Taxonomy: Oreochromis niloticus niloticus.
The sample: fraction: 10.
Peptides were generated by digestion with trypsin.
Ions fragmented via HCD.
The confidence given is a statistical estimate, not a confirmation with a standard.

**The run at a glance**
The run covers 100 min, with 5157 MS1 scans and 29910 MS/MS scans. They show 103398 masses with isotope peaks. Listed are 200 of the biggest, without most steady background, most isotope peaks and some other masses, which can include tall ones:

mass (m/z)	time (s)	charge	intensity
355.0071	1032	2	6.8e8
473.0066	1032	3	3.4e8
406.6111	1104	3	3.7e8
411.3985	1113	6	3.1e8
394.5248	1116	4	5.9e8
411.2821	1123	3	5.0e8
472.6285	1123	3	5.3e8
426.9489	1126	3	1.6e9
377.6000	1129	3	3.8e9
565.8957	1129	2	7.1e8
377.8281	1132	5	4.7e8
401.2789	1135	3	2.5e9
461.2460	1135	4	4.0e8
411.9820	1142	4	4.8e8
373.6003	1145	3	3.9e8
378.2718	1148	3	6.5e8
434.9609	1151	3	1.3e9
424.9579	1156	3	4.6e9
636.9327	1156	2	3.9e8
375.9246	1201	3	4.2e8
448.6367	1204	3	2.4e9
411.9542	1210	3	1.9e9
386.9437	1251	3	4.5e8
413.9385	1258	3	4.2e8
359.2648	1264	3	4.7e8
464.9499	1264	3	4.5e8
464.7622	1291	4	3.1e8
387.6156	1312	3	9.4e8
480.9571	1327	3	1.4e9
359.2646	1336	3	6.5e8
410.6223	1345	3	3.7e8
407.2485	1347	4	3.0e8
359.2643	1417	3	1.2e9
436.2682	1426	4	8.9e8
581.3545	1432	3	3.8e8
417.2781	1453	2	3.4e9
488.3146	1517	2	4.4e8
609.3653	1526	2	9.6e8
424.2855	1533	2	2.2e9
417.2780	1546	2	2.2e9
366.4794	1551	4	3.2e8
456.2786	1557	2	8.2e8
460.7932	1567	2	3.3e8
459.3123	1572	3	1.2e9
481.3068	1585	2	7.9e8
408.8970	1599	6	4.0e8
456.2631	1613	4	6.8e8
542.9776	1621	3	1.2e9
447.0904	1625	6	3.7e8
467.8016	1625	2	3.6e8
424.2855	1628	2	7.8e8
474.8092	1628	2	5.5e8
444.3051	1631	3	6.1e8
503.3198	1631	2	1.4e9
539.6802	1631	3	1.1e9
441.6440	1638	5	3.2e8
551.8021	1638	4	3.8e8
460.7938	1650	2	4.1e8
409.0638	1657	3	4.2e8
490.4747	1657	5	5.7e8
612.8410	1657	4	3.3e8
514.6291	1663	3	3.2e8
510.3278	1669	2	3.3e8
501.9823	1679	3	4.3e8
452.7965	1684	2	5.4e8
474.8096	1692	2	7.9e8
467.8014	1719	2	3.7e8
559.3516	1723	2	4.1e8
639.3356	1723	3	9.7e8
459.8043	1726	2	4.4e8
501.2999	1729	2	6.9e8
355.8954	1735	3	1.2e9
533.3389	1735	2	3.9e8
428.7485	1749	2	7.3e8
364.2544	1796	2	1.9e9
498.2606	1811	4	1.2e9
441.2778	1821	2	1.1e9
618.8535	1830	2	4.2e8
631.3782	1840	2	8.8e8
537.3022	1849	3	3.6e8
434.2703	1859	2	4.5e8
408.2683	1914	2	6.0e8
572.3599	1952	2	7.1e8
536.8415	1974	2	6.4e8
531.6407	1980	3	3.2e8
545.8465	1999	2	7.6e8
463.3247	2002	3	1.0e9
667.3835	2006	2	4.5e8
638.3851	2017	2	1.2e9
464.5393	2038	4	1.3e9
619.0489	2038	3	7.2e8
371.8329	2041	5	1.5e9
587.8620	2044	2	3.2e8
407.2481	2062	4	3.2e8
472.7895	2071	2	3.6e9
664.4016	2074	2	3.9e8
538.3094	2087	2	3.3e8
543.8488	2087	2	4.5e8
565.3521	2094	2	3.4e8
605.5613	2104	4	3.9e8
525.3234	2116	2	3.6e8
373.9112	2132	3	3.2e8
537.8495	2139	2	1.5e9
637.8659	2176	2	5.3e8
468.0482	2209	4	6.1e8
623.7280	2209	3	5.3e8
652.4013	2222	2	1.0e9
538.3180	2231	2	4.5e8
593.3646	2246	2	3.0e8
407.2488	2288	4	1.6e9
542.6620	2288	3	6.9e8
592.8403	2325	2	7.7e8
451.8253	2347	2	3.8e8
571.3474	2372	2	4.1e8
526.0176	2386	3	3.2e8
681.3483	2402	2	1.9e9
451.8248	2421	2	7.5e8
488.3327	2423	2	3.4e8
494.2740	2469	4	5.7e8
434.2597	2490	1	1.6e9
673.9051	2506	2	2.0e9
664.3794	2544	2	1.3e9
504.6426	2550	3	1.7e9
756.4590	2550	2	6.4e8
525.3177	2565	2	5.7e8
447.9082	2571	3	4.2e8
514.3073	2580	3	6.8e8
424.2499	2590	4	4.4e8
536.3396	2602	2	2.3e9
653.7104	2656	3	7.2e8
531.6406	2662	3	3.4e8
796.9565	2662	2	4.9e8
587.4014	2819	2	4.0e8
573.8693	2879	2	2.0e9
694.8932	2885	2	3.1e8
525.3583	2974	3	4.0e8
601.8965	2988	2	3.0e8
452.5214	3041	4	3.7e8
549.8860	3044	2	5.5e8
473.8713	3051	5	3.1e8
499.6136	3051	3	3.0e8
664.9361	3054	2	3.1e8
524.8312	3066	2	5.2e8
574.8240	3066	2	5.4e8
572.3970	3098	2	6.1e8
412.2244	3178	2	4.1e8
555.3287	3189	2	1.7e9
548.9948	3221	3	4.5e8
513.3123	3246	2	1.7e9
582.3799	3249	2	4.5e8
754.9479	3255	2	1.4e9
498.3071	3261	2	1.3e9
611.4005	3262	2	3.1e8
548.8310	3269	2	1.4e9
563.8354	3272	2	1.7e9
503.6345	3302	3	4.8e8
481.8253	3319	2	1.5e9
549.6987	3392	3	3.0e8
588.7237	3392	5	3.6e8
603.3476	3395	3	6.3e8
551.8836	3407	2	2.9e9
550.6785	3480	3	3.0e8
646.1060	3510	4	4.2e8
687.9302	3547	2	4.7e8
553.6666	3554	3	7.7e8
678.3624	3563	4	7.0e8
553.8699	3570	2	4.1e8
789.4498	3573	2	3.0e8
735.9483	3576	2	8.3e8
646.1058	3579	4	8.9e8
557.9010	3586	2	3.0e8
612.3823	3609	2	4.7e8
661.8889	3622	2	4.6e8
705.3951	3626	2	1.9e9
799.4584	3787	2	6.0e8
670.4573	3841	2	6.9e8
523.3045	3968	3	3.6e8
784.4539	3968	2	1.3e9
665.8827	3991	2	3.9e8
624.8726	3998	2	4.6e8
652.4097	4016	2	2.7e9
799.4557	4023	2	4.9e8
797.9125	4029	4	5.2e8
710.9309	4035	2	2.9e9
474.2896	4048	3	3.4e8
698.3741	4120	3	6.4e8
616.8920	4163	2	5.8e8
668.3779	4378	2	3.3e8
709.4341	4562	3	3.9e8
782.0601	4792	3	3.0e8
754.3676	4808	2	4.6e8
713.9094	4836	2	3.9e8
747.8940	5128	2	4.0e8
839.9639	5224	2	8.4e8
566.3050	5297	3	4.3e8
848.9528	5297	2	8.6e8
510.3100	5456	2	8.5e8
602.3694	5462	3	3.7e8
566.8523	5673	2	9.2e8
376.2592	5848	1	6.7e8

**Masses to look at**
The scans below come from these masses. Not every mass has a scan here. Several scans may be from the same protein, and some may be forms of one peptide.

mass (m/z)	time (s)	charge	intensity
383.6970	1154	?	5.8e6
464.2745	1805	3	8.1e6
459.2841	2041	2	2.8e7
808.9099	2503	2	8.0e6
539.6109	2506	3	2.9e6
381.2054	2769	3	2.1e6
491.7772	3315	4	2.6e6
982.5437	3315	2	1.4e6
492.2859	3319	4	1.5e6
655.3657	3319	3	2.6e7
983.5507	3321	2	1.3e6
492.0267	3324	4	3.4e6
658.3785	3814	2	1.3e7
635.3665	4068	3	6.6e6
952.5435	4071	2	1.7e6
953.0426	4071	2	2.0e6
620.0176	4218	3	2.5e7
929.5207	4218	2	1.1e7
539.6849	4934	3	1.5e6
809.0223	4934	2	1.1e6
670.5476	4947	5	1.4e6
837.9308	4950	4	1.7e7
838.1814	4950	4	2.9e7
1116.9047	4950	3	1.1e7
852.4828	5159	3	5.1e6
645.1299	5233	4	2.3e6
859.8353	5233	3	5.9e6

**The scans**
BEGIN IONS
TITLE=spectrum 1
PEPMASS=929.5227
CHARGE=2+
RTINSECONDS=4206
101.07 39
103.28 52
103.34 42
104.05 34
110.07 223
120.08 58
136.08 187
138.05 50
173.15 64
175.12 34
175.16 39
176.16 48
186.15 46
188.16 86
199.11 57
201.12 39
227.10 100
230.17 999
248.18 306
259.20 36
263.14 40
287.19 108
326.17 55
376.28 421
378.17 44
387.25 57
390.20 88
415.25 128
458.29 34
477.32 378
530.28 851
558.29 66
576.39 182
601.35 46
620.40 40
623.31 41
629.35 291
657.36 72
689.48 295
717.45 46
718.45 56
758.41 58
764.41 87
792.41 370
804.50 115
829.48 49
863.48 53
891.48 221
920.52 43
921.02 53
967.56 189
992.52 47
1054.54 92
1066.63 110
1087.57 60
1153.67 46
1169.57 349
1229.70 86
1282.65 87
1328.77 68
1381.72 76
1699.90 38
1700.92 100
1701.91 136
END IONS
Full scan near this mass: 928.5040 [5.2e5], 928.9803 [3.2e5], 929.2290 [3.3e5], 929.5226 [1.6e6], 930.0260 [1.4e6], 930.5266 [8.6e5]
Sequences that fit:
* [TMT6plex]-GQDVYVYDIVTK[TMT6plex] (prob. 99%)
From: Hemopexin (hpxb, I3K1M4)
What each peak is:
230.17 whole tag
530.28 b3
376.28 y1
477.32 y2
792.41 b5
1169.57 b8
689.48 y4
629.35 b4
891.48 b6
967.56 y6
136.08 immonium Y
576.39 y3
415.25 b2
804.50 y5
1066.63 y7
287.19 b1
1054.54 b7
1282.65 b9
764.41 a5
1229.70 y8
1381.72 b10
1328.77 y9
387.25 a2
921.02 p-NH3 2+
863.48 a6
601.35 a4
378.17 int DVY
920.52 p-H2O 2+
263.14 int VY
201.12 int VT
101.07 immonium Q
259.20 a1

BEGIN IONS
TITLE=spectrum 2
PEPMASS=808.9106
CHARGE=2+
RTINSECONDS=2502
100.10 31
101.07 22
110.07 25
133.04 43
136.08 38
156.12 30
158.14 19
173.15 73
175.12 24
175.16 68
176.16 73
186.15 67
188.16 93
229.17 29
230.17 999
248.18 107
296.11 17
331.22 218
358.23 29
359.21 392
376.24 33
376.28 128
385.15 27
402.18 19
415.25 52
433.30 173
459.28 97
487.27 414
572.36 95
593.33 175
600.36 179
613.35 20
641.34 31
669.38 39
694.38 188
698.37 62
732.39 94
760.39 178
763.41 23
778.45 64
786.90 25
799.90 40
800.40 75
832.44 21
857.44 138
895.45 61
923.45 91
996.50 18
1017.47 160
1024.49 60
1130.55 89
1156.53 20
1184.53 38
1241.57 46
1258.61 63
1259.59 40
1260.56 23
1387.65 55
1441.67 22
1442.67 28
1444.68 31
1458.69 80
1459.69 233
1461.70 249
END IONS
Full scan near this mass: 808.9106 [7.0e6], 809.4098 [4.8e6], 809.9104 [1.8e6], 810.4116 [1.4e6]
Sequences that fit:
* [TMT6plex]-EQLC[Carbamidomethyl]YTC[Carbamidomethyl]GK[TMT6plex] (prob. 99%)
From: CCHC-type zinc finger, nucleic acid binding protein a (cnbpa, A0A669B157)
What each peak is:
230.17 whole tag
487.27 b2
359.21 b1
331.22 a1
694.38 y4
600.36 b3
760.39 b4
593.33 y3
433.30 y2
1017.47 y6
857.44 y5
376.28 y1
459.28 a2
572.36 a3
732.39 a4
923.45 b5
1130.55 y7
800.40 p-NH3 2+
1258.61 y8
895.45 a5
1024.49 b6
1241.57 y8-NH3
133.04 immonium C(cam)
799.90 p-H2O 2+
1184.53 b7
136.08 immonium Y
101.07 immonium Q
1156.53 a7
402.18 int QLC[Carbamidomethyl]
996.50 a6

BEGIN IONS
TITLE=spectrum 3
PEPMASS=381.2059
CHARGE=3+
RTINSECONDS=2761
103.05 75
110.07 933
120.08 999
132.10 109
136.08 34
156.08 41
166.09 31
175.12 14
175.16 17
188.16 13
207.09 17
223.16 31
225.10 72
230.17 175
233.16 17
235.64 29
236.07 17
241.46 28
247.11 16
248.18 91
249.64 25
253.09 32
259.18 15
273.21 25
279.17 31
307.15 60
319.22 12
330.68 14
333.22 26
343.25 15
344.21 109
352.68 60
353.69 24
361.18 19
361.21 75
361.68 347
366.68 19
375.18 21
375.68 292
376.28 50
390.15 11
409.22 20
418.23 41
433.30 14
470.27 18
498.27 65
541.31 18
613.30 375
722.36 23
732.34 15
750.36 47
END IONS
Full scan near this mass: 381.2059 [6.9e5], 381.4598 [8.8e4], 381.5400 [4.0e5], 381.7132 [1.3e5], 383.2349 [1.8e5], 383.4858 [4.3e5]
Sequences that fit:
* [TMT6plex]-MHDHIFL (prob. 95%)
From: Hemopexin (hpxb, I3K1M4)
What each peak is:
120.08 immonium F
110.07 immonium H
613.30 b3
375.68 b4 2+
230.17 whole tag
132.10 y1
361.21 b1
225.10 int HD-CO
498.27 b2
307.15 b3 2+
750.36 b4
253.09 int HD
279.17 y2
333.22 a1
249.64 b2 2+
722.36 a4
366.68 b4-H2O 2+
470.27 a2
732.34 b4-H2O
390.15 int HDH

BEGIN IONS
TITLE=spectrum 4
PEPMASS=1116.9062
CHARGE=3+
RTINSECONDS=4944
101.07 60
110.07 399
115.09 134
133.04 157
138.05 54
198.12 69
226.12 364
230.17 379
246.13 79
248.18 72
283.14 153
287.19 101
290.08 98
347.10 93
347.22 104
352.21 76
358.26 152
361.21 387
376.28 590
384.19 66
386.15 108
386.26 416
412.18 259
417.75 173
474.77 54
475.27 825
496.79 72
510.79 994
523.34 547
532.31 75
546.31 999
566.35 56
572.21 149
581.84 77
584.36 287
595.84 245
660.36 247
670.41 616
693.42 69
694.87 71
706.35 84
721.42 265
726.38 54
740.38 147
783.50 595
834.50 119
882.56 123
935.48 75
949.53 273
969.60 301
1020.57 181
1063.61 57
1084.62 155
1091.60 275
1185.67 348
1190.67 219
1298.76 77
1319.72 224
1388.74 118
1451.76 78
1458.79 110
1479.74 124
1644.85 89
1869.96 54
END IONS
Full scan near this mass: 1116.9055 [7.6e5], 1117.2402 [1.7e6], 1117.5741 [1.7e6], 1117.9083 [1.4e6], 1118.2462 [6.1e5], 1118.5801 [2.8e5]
Sequences that fit:
* [TMT6plex]-GVPTHLDAAVEC[Carbamidomethyl]PQGEC[Carbamidomethyl]ITDSVLFFK[TMT6plex] (prob. 99%)
From: Hemopexin (hpxb, I3K1M4)
What each peak is:
546.31 b9 2+
510.79 b8 2+
475.27 b7 2+
670.41 y3
783.50 y4
376.28 y1
523.34 y2
386.26 b2
110.07 immonium H
361.21 b5 2+
230.17 whole tag
226.12 int PQ
1185.67 y8
969.60 y6
584.36 b4
1091.60 b9
949.53 b7
721.42 b5
412.18 int PQGE
660.36 b11 2+
595.84 b10 2+
1319.72 b11
1190.67 b10
1020.57 b8
417.75 b6 2+
133.04 immonium C(cam)
1084.62 y7
283.14 int PQG
358.26 a2
572.21 int PQGEC[Carbamidomethyl]
740.38 b12 2+
1479.74 b12
882.56 y5
834.50 b6
1458.79 y10
386.15 int C[Carbamidomethyl]PQ
287.19 b1
290.08 int EC[Carbamidomethyl]
347.10 int GEC[Carbamidomethyl]
1644.85 y12
1451.76 a12
1298.76 y9
352.21 b5-H2O 2+
935.48 y14 2+
693.42 a5
198.12 int PQ-CO
101.07 immonium Q
1063.61 a9
566.35 b4-H2O
1869.96 y14

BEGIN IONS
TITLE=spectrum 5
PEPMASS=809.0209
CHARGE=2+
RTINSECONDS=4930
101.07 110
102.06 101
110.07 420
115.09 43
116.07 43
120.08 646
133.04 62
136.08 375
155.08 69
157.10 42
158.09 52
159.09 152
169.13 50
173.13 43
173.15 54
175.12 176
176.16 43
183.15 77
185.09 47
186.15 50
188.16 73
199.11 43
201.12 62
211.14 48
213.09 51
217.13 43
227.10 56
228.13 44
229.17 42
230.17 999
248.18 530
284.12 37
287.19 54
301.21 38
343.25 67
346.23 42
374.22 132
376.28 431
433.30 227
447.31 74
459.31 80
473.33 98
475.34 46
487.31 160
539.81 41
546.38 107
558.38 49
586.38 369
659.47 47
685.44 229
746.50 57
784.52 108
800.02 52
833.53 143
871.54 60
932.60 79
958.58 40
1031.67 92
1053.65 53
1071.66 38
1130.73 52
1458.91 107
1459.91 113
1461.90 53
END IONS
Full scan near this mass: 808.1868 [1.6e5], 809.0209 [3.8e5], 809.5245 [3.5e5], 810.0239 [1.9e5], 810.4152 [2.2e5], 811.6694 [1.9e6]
Sequences that fit:
* [TMT6plex]-GSLVVVSSLLGK[TMT6plex] (prob. 99%)
From: Hydroxysteroid (11-beta) dehydrogenase 1-like a (LOC100703009, A0A669BPX0)
What each peak is:
230.17 whole tag
376.28 y1
586.38 b4
685.44 b5
433.30 y2
487.31 b3
833.53 y6
374.22 b2
784.52 b6
546.38 y3
1031.67 y8
459.31 a3
932.60 y7
871.54 b7
746.50 y5
287.19 b1
1053.65 b9-H2O
1130.73 y9
800.02 p-H2O 2+
558.38 a4
659.47 y4
346.23 a2
958.58 b8
1071.66 b9

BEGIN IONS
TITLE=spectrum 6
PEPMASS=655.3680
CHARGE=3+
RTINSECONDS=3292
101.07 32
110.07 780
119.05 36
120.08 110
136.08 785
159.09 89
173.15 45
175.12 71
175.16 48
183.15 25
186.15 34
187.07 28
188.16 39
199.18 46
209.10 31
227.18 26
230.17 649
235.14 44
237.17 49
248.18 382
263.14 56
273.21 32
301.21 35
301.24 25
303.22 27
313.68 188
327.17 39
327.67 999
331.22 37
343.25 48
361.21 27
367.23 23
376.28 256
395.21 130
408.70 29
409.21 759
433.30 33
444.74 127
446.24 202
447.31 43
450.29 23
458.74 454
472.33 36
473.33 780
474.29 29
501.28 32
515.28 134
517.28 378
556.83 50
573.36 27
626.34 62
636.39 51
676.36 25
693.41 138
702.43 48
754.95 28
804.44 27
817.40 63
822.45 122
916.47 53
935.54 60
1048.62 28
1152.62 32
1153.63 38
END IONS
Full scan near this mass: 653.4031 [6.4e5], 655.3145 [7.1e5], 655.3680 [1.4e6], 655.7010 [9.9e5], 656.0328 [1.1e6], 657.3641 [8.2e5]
Sequences that fit:
* [TMT6plex]-TDAHYVLIEGYPK[TMT6plex] (prob. 99%)
From: Hemopexin (hpxb, I3K1M4)
What each peak is:
327.67 b4 2+
136.08 immonium Y
110.07 immonium H
473.33 y2
409.21 b5 2+
230.17 whole tag
458.74 b6 2+
517.28 b3
376.28 y1
446.24 b2
693.41 y4
515.28 b7 2+
822.45 y5
817.40 b5
935.54 y6
263.14 int YV
916.47 b6
636.39 y3
237.17 y2 2+
199.18 int LI-CO
235.14 int YV-CO
331.22 b1
209.10 int AH
1048.62 y7
187.07 int DA
804.44 y5-H2O
303.22 a1
227.18 int LI

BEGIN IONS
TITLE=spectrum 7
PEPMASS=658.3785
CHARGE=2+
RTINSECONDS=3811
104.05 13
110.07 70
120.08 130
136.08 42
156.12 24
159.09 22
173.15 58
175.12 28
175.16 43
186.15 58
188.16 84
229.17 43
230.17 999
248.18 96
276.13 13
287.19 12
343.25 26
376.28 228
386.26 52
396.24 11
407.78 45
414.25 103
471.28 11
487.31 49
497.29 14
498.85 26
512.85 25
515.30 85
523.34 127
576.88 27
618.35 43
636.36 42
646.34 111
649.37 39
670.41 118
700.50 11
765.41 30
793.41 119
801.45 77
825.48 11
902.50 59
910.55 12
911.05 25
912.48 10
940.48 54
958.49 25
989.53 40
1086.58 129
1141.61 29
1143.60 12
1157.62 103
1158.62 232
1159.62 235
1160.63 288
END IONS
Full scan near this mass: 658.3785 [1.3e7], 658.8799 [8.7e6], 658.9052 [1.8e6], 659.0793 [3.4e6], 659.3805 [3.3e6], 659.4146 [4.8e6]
Sequences that fit:
* [TMT6plex]-PSTMFFK[TMT6plex] (prob. 99%)
From: Hemopexin (hpxb, I3K1M4)
What each peak is:
230.17 whole tag
376.28 y1
120.08 immonium F
523.34 y2
793.41 b5
670.41 y3
646.34 b4
414.25 b2
515.30 b3
801.45 y4
902.50 y5
940.48 b6
386.26 a2
487.31 a3
618.35 a4
989.53 y6
649.37 p-H2O 2+
765.41 a5
497.29 b3-H2O
104.05 immonium M
396.24 b2-H2O
912.48 a6

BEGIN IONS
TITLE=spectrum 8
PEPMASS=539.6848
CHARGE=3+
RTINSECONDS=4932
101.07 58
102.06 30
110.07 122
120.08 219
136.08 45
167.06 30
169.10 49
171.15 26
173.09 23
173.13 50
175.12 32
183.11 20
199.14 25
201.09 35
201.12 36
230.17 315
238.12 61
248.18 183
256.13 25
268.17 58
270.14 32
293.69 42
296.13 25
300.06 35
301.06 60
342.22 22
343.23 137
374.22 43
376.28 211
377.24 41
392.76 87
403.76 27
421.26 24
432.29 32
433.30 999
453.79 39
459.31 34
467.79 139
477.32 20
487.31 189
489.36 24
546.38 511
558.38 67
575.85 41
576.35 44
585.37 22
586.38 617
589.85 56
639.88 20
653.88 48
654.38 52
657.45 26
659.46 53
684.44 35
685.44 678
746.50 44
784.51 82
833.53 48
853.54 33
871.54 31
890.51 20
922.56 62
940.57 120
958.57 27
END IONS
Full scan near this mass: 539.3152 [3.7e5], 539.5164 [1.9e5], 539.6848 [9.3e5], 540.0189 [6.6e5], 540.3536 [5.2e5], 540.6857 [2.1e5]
Same neutral mass as scan 5, in a different charge state and at about the same time. Shared peaks include that scan's b7, b8, y1, y2, y3, y4, y5 and y6.
Sequences that fit:
* [TMT6plex]-GSLVVVSSLLGK[TMT6plex] (prob. 99%)
From: Hydroxysteroid (11-beta) dehydrogenase 1-like a (LOC100703009, A0A669BPX0)
What each peak is:
433.30 y2
685.44 b5
586.38 b4
546.38 y3
230.17 whole tag
376.28 y1
487.31 b3
940.57 b8-H2O
784.51 b6
558.38 a4
659.46 y4
173.13 int SL-CO
833.53 y6
746.50 y5
374.22 b2
201.12 int SL
459.31 a3
853.54 b7-H2O
871.54 b7
958.57 b8
657.45 a5
171.15 int VV-CO
199.14 int VV
183.11 int SL-H2O

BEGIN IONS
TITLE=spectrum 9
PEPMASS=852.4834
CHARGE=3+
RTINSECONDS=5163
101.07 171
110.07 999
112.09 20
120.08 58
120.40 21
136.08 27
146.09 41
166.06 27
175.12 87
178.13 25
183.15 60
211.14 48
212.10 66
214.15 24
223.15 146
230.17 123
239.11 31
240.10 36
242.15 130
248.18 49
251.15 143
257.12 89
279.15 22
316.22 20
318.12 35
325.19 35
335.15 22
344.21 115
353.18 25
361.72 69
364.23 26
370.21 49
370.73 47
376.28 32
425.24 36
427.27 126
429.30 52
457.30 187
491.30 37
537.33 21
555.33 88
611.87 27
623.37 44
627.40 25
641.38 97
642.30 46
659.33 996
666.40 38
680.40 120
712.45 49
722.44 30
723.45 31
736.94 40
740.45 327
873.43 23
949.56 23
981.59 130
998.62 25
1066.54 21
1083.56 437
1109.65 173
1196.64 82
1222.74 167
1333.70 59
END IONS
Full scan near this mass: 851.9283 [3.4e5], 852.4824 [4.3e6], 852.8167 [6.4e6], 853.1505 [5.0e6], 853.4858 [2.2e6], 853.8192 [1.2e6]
Sequences that fit:
* [TMT6plex]-NLPSVLQQIHLPIVDPNIC[Carbamidomethyl]R (prob. 99%)
From: Prothrombin (f2, A0A669BMA0)
What each peak is:
110.07 immonium H
659.33 y5
1083.56 y9
740.45 b5
457.30 b2
1109.65 b8
101.07 immonium Q
1222.74 b9
223.15 int IH-CO
251.15 int IH
242.15 int LQ
981.59 b7
230.17 whole tag
680.40 b10 2+
344.21 b1
641.38 b4
257.12 int QQ
175.12 y1
1196.64 y10
212.10 int PN
183.15 int LP-CO
1333.70 y11
429.30 a2
370.21 int LQQ
712.45 a5
211.14 int LP
642.30 y5-NH3
623.37 b4-H2O
736.94 b11 2+
425.24 int PIVD
318.12 y2-NH3
325.19 int PNI
722.44 b5-H2O
364.23 int IHL
214.15 int LQ-CO
873.43 y7
335.15 y2
1066.54 y9-NH3
112.09 immonium R-NH3
316.22 a1

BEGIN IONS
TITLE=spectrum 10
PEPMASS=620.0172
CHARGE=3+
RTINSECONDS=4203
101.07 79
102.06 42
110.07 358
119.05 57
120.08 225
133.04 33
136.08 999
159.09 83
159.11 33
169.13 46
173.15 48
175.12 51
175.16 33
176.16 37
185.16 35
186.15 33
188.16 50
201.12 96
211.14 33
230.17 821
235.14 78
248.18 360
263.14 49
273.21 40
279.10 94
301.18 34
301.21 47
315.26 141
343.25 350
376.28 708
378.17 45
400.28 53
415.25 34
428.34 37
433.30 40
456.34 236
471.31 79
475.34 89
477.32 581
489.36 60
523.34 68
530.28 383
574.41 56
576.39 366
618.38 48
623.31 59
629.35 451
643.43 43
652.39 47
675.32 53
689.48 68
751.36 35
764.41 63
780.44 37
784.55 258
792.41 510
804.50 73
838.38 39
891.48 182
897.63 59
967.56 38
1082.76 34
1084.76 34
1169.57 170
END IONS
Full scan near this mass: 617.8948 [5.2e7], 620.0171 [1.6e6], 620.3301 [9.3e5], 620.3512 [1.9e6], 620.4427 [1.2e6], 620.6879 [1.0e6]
Same neutral mass as scan 1, at another charge and at about the same time. Recurring here: scan 1's b6, b8, y1, y2, y3, y4, y5 and y6.
Sequences that fit:
* [TMT6plex]-GQDVYVYDIVTK[TMT6plex] (prob. 99%)
From: Hemopexin (hpxb, I3K1M4)
What each peak is:
136.08 immonium Y
230.17 whole tag
376.28 y1
477.32 y2
792.41 b5
629.35 b4
530.28 b3
576.39 y3
891.48 b6
1169.57 b8
201.12 int VT
279.10 int YD
101.07 immonium Q
235.14 int VY-CO
804.50 y5
689.48 y4
764.41 a5
263.14 int VY
378.17 int DVY
967.56 y6
415.25 b2

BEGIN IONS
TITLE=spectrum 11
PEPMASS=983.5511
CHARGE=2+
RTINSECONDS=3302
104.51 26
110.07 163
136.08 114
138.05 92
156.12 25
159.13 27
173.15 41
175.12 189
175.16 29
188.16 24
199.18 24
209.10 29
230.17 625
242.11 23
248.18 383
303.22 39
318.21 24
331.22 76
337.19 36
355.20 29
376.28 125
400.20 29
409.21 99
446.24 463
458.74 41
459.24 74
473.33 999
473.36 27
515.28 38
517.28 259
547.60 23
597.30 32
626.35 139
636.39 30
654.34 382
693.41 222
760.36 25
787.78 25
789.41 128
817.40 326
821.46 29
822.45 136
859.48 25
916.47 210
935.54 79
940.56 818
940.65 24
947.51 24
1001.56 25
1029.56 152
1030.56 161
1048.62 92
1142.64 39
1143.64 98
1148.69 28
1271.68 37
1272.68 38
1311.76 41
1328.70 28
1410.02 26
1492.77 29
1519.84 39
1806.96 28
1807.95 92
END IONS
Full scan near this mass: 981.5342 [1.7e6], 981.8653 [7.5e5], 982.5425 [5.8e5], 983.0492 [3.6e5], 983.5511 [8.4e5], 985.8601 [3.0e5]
Sequences that fit:
* [TMT6plex]-TDAHYVLIEGYPK[TMT6plex] via the M+2 peak (prob. 99%)
From: Hemopexin (hpxb, I3K1M4)
What each peak is:
473.33 y2
230.17 whole tag
446.24 b2
654.34 b4
817.40 b5
517.28 b3
693.41 y4
916.47 b6
110.07 immonium H
1030.56 b7 13C
1029.56 b7
626.35 a4
822.45 y5
789.41 a5
376.28 y1
136.08 immonium Y
1143.64 b8 13C
1048.62 y7
935.54 y6
331.22 b1
459.24 b6 2+ 13C
458.74 b6 2+
1142.64 b8
303.22 a1
1272.68 b9 13C
515.28 b7 2+
1271.68 b9
636.39 y3
209.10 int AH
400.20 int HYV
1328.70 b10
1001.56 a7

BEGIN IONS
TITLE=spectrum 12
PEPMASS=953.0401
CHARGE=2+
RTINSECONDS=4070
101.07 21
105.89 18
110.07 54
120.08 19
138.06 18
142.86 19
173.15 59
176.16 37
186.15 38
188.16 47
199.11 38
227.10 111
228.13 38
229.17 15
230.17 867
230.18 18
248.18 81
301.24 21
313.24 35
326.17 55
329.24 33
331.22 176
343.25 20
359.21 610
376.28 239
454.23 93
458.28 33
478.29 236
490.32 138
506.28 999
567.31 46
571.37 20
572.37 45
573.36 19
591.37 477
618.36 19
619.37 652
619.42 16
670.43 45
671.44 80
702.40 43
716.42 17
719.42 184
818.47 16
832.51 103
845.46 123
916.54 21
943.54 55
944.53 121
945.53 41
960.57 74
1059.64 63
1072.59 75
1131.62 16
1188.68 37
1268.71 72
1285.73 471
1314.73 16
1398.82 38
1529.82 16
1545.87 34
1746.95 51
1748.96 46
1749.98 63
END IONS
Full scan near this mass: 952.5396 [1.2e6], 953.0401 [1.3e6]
Sequences that fit:
* [TMT6plex]-EFIPEVQLQTNK[TMT6plex] via the M+1 peak (prob. 90%)
From: Prothrombin (f2, A0A669BMA0)
What each peak is:
506.28 b2
230.17 whole tag
619.37 b3
359.21 b1
591.37 y3
1285.73 y9
376.28 y1
478.29 a2
719.42 y4
331.22 a1
490.32 y2
845.46 b5
944.53 b6
227.10 int PE
832.51 y5
454.23 int PEVQ
1072.59 b7
960.57 y6
1268.71 y9-NH3
1059.64 y7
326.17 int PEV
943.54 p-H2O 2+
567.31 int PEVQL
702.40 y4-NH3
1398.82 y10
199.11 int PE-CO
228.13 int VQ
1188.68 y8
1545.87 y11
101.07 immonium Q
916.54 a6
573.36 y3-H2O
120.08 immonium F
716.42 b4

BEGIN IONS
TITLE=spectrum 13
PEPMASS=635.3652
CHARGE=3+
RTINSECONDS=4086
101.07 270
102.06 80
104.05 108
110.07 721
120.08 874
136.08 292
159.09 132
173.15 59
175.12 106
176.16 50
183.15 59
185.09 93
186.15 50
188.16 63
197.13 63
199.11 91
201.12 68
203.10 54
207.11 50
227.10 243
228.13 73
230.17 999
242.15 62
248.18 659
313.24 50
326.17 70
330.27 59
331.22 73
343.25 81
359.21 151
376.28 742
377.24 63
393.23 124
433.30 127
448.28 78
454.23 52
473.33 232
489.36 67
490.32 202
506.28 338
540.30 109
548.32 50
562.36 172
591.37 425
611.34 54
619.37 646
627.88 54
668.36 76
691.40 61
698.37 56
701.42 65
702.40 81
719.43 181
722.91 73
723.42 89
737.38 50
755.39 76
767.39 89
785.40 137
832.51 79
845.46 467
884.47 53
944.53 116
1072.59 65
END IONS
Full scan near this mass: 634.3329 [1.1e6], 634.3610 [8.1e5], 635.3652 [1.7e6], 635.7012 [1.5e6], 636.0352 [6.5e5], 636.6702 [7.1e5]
Sequences that fit:
* [TMT6plex]-EFIPEVQLQTNK[TMT6plex] (prob. 99%)
From: Prothrombin (f2, A0A669BMA0)
What each peak is:
230.17 whole tag
120.08 immonium F
376.28 y1
619.37 b3
845.46 b5
591.37 y3
506.28 b2
101.07 immonium Q
227.10 int PE
490.32 y2
719.43 y4
359.21 b1
944.53 b6
199.11 int PE-CO
702.40 y4-NH3
102.06 immonium E
832.51 y5
331.22 a1
228.13 int VQ
326.17 int PEV
701.42 y4-H2O
1072.59 b7
242.15 int QL
691.40 y10-NH3 2+
454.23 int PEVQ
Another precursor seems to contribute: [TMT6plex]-FAYSSVTTEEWK[TMT6plex], charge 3, m/z 636.00; its peaks: b2 448.28, y2 562.36, b3 611.34, b4 698.37, b5 785.40, b6 884.47

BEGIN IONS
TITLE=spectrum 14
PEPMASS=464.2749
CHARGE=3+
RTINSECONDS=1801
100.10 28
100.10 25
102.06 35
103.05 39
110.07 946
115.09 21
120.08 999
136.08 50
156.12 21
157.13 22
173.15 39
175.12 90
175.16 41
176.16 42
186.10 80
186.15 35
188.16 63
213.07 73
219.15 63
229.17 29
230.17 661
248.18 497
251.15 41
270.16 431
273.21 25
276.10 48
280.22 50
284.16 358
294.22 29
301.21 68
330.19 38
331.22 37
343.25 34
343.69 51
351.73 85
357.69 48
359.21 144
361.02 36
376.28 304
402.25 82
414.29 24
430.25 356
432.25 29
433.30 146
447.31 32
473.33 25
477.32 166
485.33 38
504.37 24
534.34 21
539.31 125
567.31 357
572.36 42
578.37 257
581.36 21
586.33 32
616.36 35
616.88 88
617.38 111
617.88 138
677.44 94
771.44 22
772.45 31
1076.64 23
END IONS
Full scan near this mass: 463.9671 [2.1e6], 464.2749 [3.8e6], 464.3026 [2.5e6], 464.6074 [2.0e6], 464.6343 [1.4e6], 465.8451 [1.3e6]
Sequences that fit:
* [TMT6plex]-EAHFVTTK[TMT6plex] (prob. 95%)
From: Large ribosomal subunit protein eL21 (RPL21, I3K9H1)
What each peak is:
120.08 immonium F
110.07 immonium H
230.17 whole tag
284.16 b3 2+
567.31 b3
430.25 b2
376.28 y1
578.37 y3
477.32 y2
359.21 b1
539.31 a3
677.44 y4
402.25 a2
357.69 b4 2+
331.22 a1
102.06 immonium E

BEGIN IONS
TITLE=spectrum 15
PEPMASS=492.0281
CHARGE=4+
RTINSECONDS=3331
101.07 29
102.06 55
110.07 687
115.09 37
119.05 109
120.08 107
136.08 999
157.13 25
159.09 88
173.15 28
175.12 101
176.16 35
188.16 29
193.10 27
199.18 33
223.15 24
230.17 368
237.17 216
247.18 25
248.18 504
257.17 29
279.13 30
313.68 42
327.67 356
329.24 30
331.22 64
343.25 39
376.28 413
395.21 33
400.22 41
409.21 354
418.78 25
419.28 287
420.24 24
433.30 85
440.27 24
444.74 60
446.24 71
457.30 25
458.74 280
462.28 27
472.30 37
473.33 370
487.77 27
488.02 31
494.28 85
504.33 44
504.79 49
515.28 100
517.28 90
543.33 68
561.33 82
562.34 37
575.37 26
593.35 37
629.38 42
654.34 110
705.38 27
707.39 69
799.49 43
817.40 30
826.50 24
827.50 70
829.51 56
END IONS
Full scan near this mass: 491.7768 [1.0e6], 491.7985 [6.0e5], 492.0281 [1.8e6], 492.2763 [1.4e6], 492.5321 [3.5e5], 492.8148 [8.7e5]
Sequences that fit:
* [TMT6plex]-TDAHYVLIEGYPK[TMT6plex] via the M+1 peak (prob. 99%)
From: Hemopexin (hpxb, I3K1M4)
What each peak is:
136.08 immonium Y
110.07 immonium H
376.28 y1
473.33 y2
230.17 whole tag
327.67 b4 2+
409.21 b5 2+
458.74 b6 2+
237.17 y2 2+
654.34 b4
515.28 b7 2+
517.28 b3
446.24 b2
331.22 b1
102.06 immonium E
817.40 b5

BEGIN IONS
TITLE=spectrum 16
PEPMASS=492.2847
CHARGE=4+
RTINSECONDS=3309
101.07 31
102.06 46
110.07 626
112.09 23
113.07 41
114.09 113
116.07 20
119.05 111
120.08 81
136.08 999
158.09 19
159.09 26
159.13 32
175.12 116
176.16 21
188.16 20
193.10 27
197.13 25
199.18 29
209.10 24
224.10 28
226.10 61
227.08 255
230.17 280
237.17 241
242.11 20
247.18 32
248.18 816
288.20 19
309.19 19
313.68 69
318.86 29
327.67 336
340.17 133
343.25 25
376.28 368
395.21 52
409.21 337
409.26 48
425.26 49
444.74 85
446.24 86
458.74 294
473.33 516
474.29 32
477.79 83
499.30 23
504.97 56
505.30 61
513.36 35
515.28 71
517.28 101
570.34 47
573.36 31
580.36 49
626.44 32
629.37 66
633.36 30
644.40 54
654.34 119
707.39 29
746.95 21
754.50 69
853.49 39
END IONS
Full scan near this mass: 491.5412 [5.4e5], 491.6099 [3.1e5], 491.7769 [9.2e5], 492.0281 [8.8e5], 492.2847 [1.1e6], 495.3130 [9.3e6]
Sequences that fit:
* [TMT6plex]-TDAHYVLIEGYPK[TMT6plex] via the M+2 peak (prob. 90%)
From: Hemopexin (hpxb, I3K1M4)
What each peak is:
136.08 immonium Y
110.07 immonium H
473.33 y2
376.28 y1
409.21 b5 2+
327.67 b4 2+
458.74 b6 2+
230.17 whole tag
237.17 y2 2+
654.34 b4
517.28 b3
446.24 b2
515.28 b7 2+
102.06 immonium E
209.10 int AH

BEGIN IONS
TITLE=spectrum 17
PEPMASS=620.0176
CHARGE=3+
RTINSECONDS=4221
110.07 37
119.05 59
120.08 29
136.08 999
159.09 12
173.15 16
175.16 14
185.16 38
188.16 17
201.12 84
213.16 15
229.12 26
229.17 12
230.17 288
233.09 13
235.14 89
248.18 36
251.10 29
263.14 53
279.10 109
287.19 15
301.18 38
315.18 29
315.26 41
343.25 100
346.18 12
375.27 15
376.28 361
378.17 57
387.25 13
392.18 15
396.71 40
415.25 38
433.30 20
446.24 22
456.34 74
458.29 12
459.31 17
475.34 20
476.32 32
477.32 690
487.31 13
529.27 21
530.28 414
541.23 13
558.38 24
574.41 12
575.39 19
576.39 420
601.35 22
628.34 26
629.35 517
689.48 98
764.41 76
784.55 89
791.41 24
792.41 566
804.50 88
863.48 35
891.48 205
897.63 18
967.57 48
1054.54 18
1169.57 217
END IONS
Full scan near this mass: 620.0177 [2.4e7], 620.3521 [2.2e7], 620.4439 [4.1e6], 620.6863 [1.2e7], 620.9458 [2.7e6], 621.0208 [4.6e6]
The same neutral mass as scan 1, in a different charge state and at about the same time. Shared peaks include that scan's b7, b8, y1, y2, y3, y4, y5 and y6.
Sequences that fit:
* [TMT6plex]-GQDVYVYDIVTK[TMT6plex] (prob. 99%)
From: Hemopexin (hpxb, I3K1M4)
What each peak is:
136.08 immonium Y
477.32 y2
792.41 b5
629.35 b4
576.39 y3
530.28 b3
376.28 y1
230.17 whole tag
1169.57 b8
891.48 b6
279.10 int YD
689.48 y4
235.14 int VY-CO
804.50 y5
201.12 int VT
764.41 a5
378.17 int DVY
263.14 int VY
967.57 y6
185.16 int IV-CO
415.25 b2
863.48 a6
251.10 int YD-CO
229.12 int DI
558.38 y3-H2O
601.35 a4
1054.54 b7
459.31 y2-H2O
392.18 int YDI
287.19 b1
213.16 int IV
541.23 int YVYD
387.25 a2

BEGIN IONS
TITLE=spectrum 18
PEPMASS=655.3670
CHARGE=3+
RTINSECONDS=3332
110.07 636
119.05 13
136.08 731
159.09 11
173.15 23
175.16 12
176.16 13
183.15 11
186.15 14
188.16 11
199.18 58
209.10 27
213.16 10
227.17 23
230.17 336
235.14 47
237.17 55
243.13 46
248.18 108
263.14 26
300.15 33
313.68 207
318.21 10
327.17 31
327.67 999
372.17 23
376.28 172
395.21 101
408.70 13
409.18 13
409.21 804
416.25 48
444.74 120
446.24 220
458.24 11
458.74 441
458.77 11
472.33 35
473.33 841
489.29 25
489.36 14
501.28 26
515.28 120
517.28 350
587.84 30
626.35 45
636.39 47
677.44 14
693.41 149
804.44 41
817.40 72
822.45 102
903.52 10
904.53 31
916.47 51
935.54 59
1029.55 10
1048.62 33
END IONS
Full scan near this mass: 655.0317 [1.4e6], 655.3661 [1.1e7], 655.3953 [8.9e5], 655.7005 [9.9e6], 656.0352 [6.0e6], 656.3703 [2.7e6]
Same precursor as scan 6. Recurring here: that scan's y1, y2, y2 2+, y3, y4, y5, y6 and y7.
Sequences that fit:
* [TMT6plex]-TDAHYVLIEGYPK[TMT6plex] (prob. 99%)
From: Hemopexin (hpxb, I3K1M4)
What each peak is:
327.67 b4 2+
473.33 y2
409.21 b5 2+
136.08 immonium Y
110.07 immonium H
458.74 b6 2+
517.28 b3
230.17 whole tag
446.24 b2
376.28 y1
693.41 y4
515.28 b7 2+
822.45 y5
817.40 b5
935.54 y6
199.18 int LI-CO
237.17 y2 2+
916.47 b6
636.39 y3
235.14 int YV-CO
243.13 int IE
804.44 y5-H2O
300.15 int IEG
1048.62 y7
209.10 int AH
263.14 int YV
489.29 a3
372.17 int AHY
227.17 int LI
213.16 int VL
1029.55 b7

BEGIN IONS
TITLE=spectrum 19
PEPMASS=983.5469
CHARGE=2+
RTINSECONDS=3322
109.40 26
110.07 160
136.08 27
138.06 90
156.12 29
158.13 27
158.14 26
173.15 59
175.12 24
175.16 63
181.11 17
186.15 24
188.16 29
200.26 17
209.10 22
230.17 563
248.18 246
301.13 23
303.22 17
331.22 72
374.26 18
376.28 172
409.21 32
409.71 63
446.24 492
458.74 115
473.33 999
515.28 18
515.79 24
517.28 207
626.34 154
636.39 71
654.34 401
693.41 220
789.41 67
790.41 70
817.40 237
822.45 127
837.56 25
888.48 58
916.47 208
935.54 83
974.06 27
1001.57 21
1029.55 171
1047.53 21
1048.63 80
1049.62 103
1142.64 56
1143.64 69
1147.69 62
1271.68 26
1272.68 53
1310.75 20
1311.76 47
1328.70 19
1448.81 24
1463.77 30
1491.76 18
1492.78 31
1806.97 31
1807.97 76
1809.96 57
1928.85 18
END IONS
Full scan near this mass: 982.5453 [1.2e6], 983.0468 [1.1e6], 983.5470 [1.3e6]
Sequences that fit:
* [TMT6plex]-TDAHYVLIEGYPK[TMT6plex] via the M+2 peak (prob. 99%)
From: Hemopexin (hpxb, I3K1M4)
What each peak is:
473.33 y2
230.17 whole tag
446.24 b2
654.34 b4
817.40 b5
693.41 y4
916.47 b6
517.28 b3
376.28 y1
1029.55 b7
110.07 immonium H
626.34 a4
822.45 y5
458.74 b6 2+
1049.62 y7 13C
935.54 y6
1048.63 y7
331.22 b1
636.39 y3
790.41 a5 13C
1143.64 b8 13C
789.41 a5
1147.69 y8
888.48 a6
1142.64 b8
1272.68 b9 13C
1311.76 y9 13C
1463.77 a11
136.08 immonium Y
1271.68 b9
515.79 b7 2+ 13C
301.13 int HY
209.10 int AH
1310.75 y9
1328.70 b10
1491.76 b11
515.28 b7 2+
303.22 a1
181.11 int AH-CO

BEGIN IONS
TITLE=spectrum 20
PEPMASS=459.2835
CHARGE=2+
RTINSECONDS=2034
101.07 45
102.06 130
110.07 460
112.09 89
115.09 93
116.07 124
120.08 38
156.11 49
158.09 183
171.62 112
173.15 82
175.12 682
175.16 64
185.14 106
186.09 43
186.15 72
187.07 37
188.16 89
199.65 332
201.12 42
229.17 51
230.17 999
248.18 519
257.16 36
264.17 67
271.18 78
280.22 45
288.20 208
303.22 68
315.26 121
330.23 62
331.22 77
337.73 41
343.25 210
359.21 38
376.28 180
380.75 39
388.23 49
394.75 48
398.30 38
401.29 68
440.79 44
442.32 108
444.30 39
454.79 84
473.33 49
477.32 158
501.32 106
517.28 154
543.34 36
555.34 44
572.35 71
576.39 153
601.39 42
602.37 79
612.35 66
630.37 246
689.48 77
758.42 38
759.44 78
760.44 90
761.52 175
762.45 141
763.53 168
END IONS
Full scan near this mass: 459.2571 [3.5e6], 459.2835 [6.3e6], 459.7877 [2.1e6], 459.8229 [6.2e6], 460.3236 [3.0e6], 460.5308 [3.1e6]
Sequences that fit: no reliable match

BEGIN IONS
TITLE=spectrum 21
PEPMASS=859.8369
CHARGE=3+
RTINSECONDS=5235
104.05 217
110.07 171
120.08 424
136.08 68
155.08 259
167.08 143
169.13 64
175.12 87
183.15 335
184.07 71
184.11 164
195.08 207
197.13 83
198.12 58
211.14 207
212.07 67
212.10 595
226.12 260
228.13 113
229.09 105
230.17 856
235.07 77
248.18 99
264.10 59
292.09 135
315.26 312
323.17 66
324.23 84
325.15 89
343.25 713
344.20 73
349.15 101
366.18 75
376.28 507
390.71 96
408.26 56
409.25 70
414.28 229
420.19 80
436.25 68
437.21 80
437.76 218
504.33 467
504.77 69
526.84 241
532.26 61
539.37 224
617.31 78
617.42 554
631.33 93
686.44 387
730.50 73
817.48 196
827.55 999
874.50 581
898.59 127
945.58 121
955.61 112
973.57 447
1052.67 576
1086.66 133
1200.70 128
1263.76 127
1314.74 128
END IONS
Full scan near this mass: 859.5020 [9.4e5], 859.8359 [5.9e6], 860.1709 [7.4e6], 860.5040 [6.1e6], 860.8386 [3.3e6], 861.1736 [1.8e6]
Sequences that fit:
* [TMT6plex]-IPVFMGVINNPNPGAPILQK[TMT6plex] (prob. 99%)
From: Serpin domain-containing protein (serpinf2b, A0A669BEM2)
What each peak is:
827.55 y5
230.17 whole tag
343.25 b1
212.10 int NP
874.50 b6
1052.67 y8
617.42 y3
376.28 y1
504.33 y2
973.57 b7
120.08 immonium F
686.44 b4
183.15 int PI-CO
315.26 a1
226.12 int PGA
155.08 int PG
526.84 y8 2+
414.28 y5 2+
539.37 b3
104.05 immonium M
211.14 int PI
817.48 b5
184.11 int NP-CO
1086.66 b8
1200.70 b9
1314.74 b10
1263.76 y10
898.59 y6
945.58 a7
228.13 int IN
955.61 y7
229.09 int NN
631.33 int PVFMGV
324.23 int PIL
197.13 int PV
437.21 int PNPGA
366.18 int PNPG
730.50 y4
344.20 int PVF
436.25 int PGAPI
323.17 int PGAP
169.13 int PV-CO
532.26 int PVFMG

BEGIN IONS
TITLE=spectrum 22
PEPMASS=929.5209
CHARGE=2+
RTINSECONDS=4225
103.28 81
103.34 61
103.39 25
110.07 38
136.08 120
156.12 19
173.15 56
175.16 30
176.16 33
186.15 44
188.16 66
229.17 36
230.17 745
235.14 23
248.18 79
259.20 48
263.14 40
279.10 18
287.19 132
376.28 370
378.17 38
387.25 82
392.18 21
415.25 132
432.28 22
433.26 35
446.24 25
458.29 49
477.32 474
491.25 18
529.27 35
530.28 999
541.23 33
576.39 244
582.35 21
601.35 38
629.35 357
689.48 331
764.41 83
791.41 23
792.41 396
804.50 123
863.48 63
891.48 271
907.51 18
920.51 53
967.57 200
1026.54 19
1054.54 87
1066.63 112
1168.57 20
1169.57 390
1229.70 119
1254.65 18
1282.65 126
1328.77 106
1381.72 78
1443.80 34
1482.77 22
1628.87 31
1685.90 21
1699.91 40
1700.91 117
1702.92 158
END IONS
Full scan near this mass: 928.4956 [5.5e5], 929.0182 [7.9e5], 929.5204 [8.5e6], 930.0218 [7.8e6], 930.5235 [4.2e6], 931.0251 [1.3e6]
The same neutral mass as scan 10, at another charge and at about the same time. Shared peaks include scan 10's b6, b8, y1, y2, y3, y4, y5 and y6.
Sequences that fit:
* [TMT6plex]-GQDVYVYDIVTK[TMT6plex] (prob. 99%)
From: Hemopexin (hpxb, I3K1M4)
What each peak is:
530.28 b3
230.17 whole tag
477.32 y2
792.41 b5
1169.57 b8
376.28 y1
629.35 b4
689.48 y4
891.48 b6
576.39 y3
967.57 y6
415.25 b2
287.19 b1
1282.65 b9
804.50 y5
136.08 immonium Y
1229.70 y8
1066.63 y7
1328.77 y9
1054.54 b7
764.41 a5
387.25 a2
1381.72 b10
863.48 a6
920.51 p-H2O 2+
259.20 a1
263.14 int VY
601.35 a4
378.17 int DVY
1443.80 y10
541.23 int YVYD
235.14 int VY-CO
1482.77 b11
392.18 int YDI
1026.54 a7
491.25 int VYDI
1254.65 a9
279.10 int YD

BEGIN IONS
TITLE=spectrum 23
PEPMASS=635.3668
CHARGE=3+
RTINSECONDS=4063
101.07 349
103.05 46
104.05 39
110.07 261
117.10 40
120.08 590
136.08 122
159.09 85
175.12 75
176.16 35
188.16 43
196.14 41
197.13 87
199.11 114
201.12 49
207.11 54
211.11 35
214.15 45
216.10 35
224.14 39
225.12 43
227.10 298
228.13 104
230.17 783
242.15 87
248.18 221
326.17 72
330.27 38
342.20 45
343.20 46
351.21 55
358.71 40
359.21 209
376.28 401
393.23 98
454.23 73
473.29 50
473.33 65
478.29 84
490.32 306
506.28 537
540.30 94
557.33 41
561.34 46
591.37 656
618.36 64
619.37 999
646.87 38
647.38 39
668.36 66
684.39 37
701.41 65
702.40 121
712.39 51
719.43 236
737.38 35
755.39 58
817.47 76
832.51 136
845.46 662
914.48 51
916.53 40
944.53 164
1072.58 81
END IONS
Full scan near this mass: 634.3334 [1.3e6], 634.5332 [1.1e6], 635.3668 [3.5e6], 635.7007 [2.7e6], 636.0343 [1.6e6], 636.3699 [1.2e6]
The same precursor as scan 13 and at about the same time. Recurring here: that scan's b5, b6, b7, y1, y2, y3, y4 and y5.
Sequences that fit:
* [TMT6plex]-EFIPEVQLQTNK[TMT6plex] (prob. 99%)
From: Prothrombin (f2, A0A669BMA0)
What each peak is:
619.37 b3
230.17 whole tag
845.46 b5
591.37 y3
120.08 immonium F
506.28 b2
376.28 y1
101.07 immonium Q
490.32 y2
227.10 int PE
719.43 y4
359.21 b1
944.53 b6
832.51 y5
702.40 y4-NH3
199.11 int PE-CO
228.13 int VQ
242.15 int QL
478.29 a2
1072.58 b7
817.47 a5
454.23 int PEVQ
326.17 int PEV
701.41 y4-H2O
351.21 y4-H2O 2+
473.29 y2-NH3
343.20 int LQT
214.15 int QL-CO
916.53 a6
216.10 int TN

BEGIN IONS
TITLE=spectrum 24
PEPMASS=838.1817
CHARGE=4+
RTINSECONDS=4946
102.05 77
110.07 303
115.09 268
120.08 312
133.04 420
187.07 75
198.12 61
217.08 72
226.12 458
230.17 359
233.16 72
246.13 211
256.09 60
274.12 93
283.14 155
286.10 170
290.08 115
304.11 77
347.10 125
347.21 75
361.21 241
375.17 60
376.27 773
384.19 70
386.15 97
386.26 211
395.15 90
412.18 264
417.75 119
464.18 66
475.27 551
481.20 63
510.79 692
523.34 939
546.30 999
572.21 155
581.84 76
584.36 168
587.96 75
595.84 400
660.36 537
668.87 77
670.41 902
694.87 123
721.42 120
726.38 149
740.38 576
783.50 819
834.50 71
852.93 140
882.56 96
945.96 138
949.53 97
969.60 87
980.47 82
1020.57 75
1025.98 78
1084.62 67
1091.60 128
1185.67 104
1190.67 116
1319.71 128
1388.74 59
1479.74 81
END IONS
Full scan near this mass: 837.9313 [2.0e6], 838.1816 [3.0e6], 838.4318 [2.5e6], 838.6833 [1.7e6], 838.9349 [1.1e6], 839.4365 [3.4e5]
Sequences that fit:
* [TMT6plex]-GVPTHLDAAVEC[Carbamidomethyl]PQGEC[Carbamidomethyl]ITDSVLFFK[TMT6plex] via the M+1 peak (prob. 99%)
From: Hemopexin (hpxb, I3K1M4)
What each peak is:
546.30 b9 2+
523.34 y2
670.41 y3
783.50 y4
376.27 y1
510.79 b8 2+
740.38 b12 2+
475.27 b7 2+
660.36 b11 2+
226.12 int PQ
133.04 immonium C(cam)
595.84 b10 2+
230.17 whole tag
120.08 immonium F
110.07 immonium H
412.18 int PQGE
361.21 b5 2+
386.26 b2
246.13 int C[Carbamidomethyl]I-CO
286.10 int TDS-H2O
584.36 b4
572.21 int PQGEC[Carbamidomethyl]
283.14 int PQG
852.93 b14 2+
945.96 b16 2+
1091.60 b9
1319.71 b11
347.10 int GEC[Carbamidomethyl]
721.42 b5
417.75 b6 2+
1190.67 b10
290.08 int EC[Carbamidomethyl]
1185.67 y8
949.53 b7
386.15 int C[Carbamidomethyl]PQ
882.56 y5
274.12 int C[Carbamidomethyl]I
969.60 y6
1479.74 b12
1025.98 b17 2+
102.05 immonium E
304.11 int TDS
1020.57 b8
187.07 int DA
217.08 int TD
834.50 b6
1084.62 y7
198.12 int PQ-CO
375.17 int C[Carbamidomethyl]IT

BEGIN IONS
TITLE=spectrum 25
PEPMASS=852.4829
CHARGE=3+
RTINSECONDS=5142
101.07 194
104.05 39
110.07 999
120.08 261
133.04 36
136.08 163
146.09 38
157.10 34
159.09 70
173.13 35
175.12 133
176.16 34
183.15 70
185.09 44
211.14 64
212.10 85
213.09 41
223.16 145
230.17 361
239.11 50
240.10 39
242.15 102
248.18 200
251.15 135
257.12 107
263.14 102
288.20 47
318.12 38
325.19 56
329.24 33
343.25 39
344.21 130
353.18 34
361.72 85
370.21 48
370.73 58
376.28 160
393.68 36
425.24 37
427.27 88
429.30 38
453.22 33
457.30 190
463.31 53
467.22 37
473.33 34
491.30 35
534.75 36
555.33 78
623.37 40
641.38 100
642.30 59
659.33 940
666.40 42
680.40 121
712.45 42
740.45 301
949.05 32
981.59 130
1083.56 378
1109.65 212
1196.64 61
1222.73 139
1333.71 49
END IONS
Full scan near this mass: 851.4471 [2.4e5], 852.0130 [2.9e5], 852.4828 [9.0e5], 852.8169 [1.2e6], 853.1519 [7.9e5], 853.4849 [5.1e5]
The same precursor as scan 9 and at about the same time. Shared peaks include that scan's b8, b9, b10 2+, y1, y5, y9, y10 and y11.
Sequences that fit:
* [TMT6plex]-NLPSVLQQIHLPIVDPNIC[Carbamidomethyl]R (prob. 99%)
From: Prothrombin (f2, A0A669BMA0)
What each peak is:
110.07 immonium H
659.33 y5
1083.56 y9
230.17 whole tag
740.45 b5
1109.65 b8
101.07 immonium Q
457.30 b2
223.16 int IH-CO
1222.73 b9
251.15 int IH
175.12 y1
981.59 b7
344.21 b1
680.40 b10 2+
257.12 int QQ
242.15 int LQ
641.38 b4
212.10 int PN
183.15 int LP-CO
211.14 int LP
1196.64 y10
642.30 y5-NH3
325.19 int PNI
1333.71 y11
370.21 int LQQ
185.09 int PS
712.45 a5
213.09 int DP
623.37 b4-H2O
429.30 a2
318.12 y2-NH3
425.24 int PIVD
133.04 immonium C(cam)
157.10 int PS-CO
949.05 b15 2+

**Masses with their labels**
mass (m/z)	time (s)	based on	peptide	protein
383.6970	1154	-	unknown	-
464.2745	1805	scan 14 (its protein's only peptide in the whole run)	[TMT6plex]-EAHFVTTK[TMT6plex]	RPL21 (rests on one peptide)
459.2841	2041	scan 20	unknown	-
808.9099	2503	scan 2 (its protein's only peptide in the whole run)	[TMT6plex]-EQLC[Carbamidomethyl]YTC[Carbamidomethyl]GK[TMT6plex]	cnbpa (rests on one peptide)
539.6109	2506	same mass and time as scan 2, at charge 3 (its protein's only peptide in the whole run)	[TMT6plex]-EQLC[Carbamidomethyl]YTC[Carbamidomethyl]GK[TMT6plex]	cnbpa (rests on one peptide)
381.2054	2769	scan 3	[TMT6plex]-MHDHIFL	hpxb
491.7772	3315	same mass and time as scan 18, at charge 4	[TMT6plex]-TDAHYVLIEGYPK[TMT6plex]	hpxb
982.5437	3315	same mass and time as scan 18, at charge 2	[TMT6plex]-TDAHYVLIEGYPK[TMT6plex]	hpxb
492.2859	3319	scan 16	[TMT6plex]-TDAHYVLIEGYPK[TMT6plex] via the M+2 peak	hpxb
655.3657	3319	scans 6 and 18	[TMT6plex]-TDAHYVLIEGYPK[TMT6plex]	hpxb
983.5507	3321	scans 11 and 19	[TMT6plex]-TDAHYVLIEGYPK[TMT6plex] via the M+2 peak	hpxb
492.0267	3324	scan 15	[TMT6plex]-TDAHYVLIEGYPK[TMT6plex] via the M+1 peak	hpxb
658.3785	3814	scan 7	[TMT6plex]-PSTMFFK[TMT6plex]	hpxb
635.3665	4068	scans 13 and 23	[TMT6plex]-EFIPEVQLQTNK[TMT6plex]	Prothrombin (A0A669BMA0)
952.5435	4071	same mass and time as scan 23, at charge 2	[TMT6plex]-EFIPEVQLQTNK[TMT6plex]	Prothrombin (A0A669BMA0)
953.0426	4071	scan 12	[TMT6plex]-EFIPEVQLQTNK[TMT6plex] via the M+1 peak	Prothrombin (A0A669BMA0)
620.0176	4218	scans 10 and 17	[TMT6plex]-GQDVYVYDIVTK[TMT6plex]	hpxb
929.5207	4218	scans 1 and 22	[TMT6plex]-GQDVYVYDIVTK[TMT6plex]	hpxb
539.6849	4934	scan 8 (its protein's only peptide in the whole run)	[TMT6plex]-GSLVVVSSLLGK[TMT6plex]	Hydroxysteroid (11-beta) dehydrogenase 1-like a (A0A669BPX0) (rests on one peptide)
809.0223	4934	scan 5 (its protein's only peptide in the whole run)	[TMT6plex]-GSLVVVSSLLGK[TMT6plex]	Hydroxysteroid (11-beta) dehydrogenase 1-like a (A0A669BPX0) (rests on one peptide)
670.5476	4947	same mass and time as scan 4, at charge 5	[TMT6plex]-GVPTHLDAAVEC[Carbamidomethyl]PQGEC[Carbamidomethyl]ITDSVLFFK[TMT6plex]	hpxb
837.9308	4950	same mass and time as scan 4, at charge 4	[TMT6plex]-GVPTHLDAAVEC[Carbamidomethyl]PQGEC[Carbamidomethyl]ITDSVLFFK[TMT6plex]	hpxb
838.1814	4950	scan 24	[TMT6plex]-GVPTHLDAAVEC[Carbamidomethyl]PQGEC[Carbamidomethyl]ITDSVLFFK[TMT6plex] via the M+1 peak	hpxb
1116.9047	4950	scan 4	[TMT6plex]-GVPTHLDAAVEC[Carbamidomethyl]PQGEC[Carbamidomethyl]ITDSVLFFK[TMT6plex]	hpxb
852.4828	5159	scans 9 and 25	[TMT6plex]-NLPSVLQQIHLPIVDPNIC[Carbamidomethyl]R	Prothrombin (A0A669BMA0)
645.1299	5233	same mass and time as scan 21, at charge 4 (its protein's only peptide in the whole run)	[TMT6plex]-IPVFMGVINNPNPGAPILQK[TMT6plex]	serpinf2b (rests on one peptide)
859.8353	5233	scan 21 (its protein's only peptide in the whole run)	[TMT6plex]-IPVFMGVINNPNPGAPILQK[TMT6plex]	serpinf2b (rests on one peptide)

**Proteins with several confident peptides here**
- Scans 1, 3, 4, 6, 7, 10, 11, 15, 16, 17, 18, 19, 22 and 24: 5 peptides of Hemopexin (hpxb, I3K1M4). These scans cover residues 77-83, 100-106, 134-171 and 320-332 of its 441 residues.
- Scans 9, 12, 13, 23 and 25: 2 peptides of Prothrombin (f2, A0A669BMA0). These scans cover residues 286-297 and 550-569 of its 658 residues.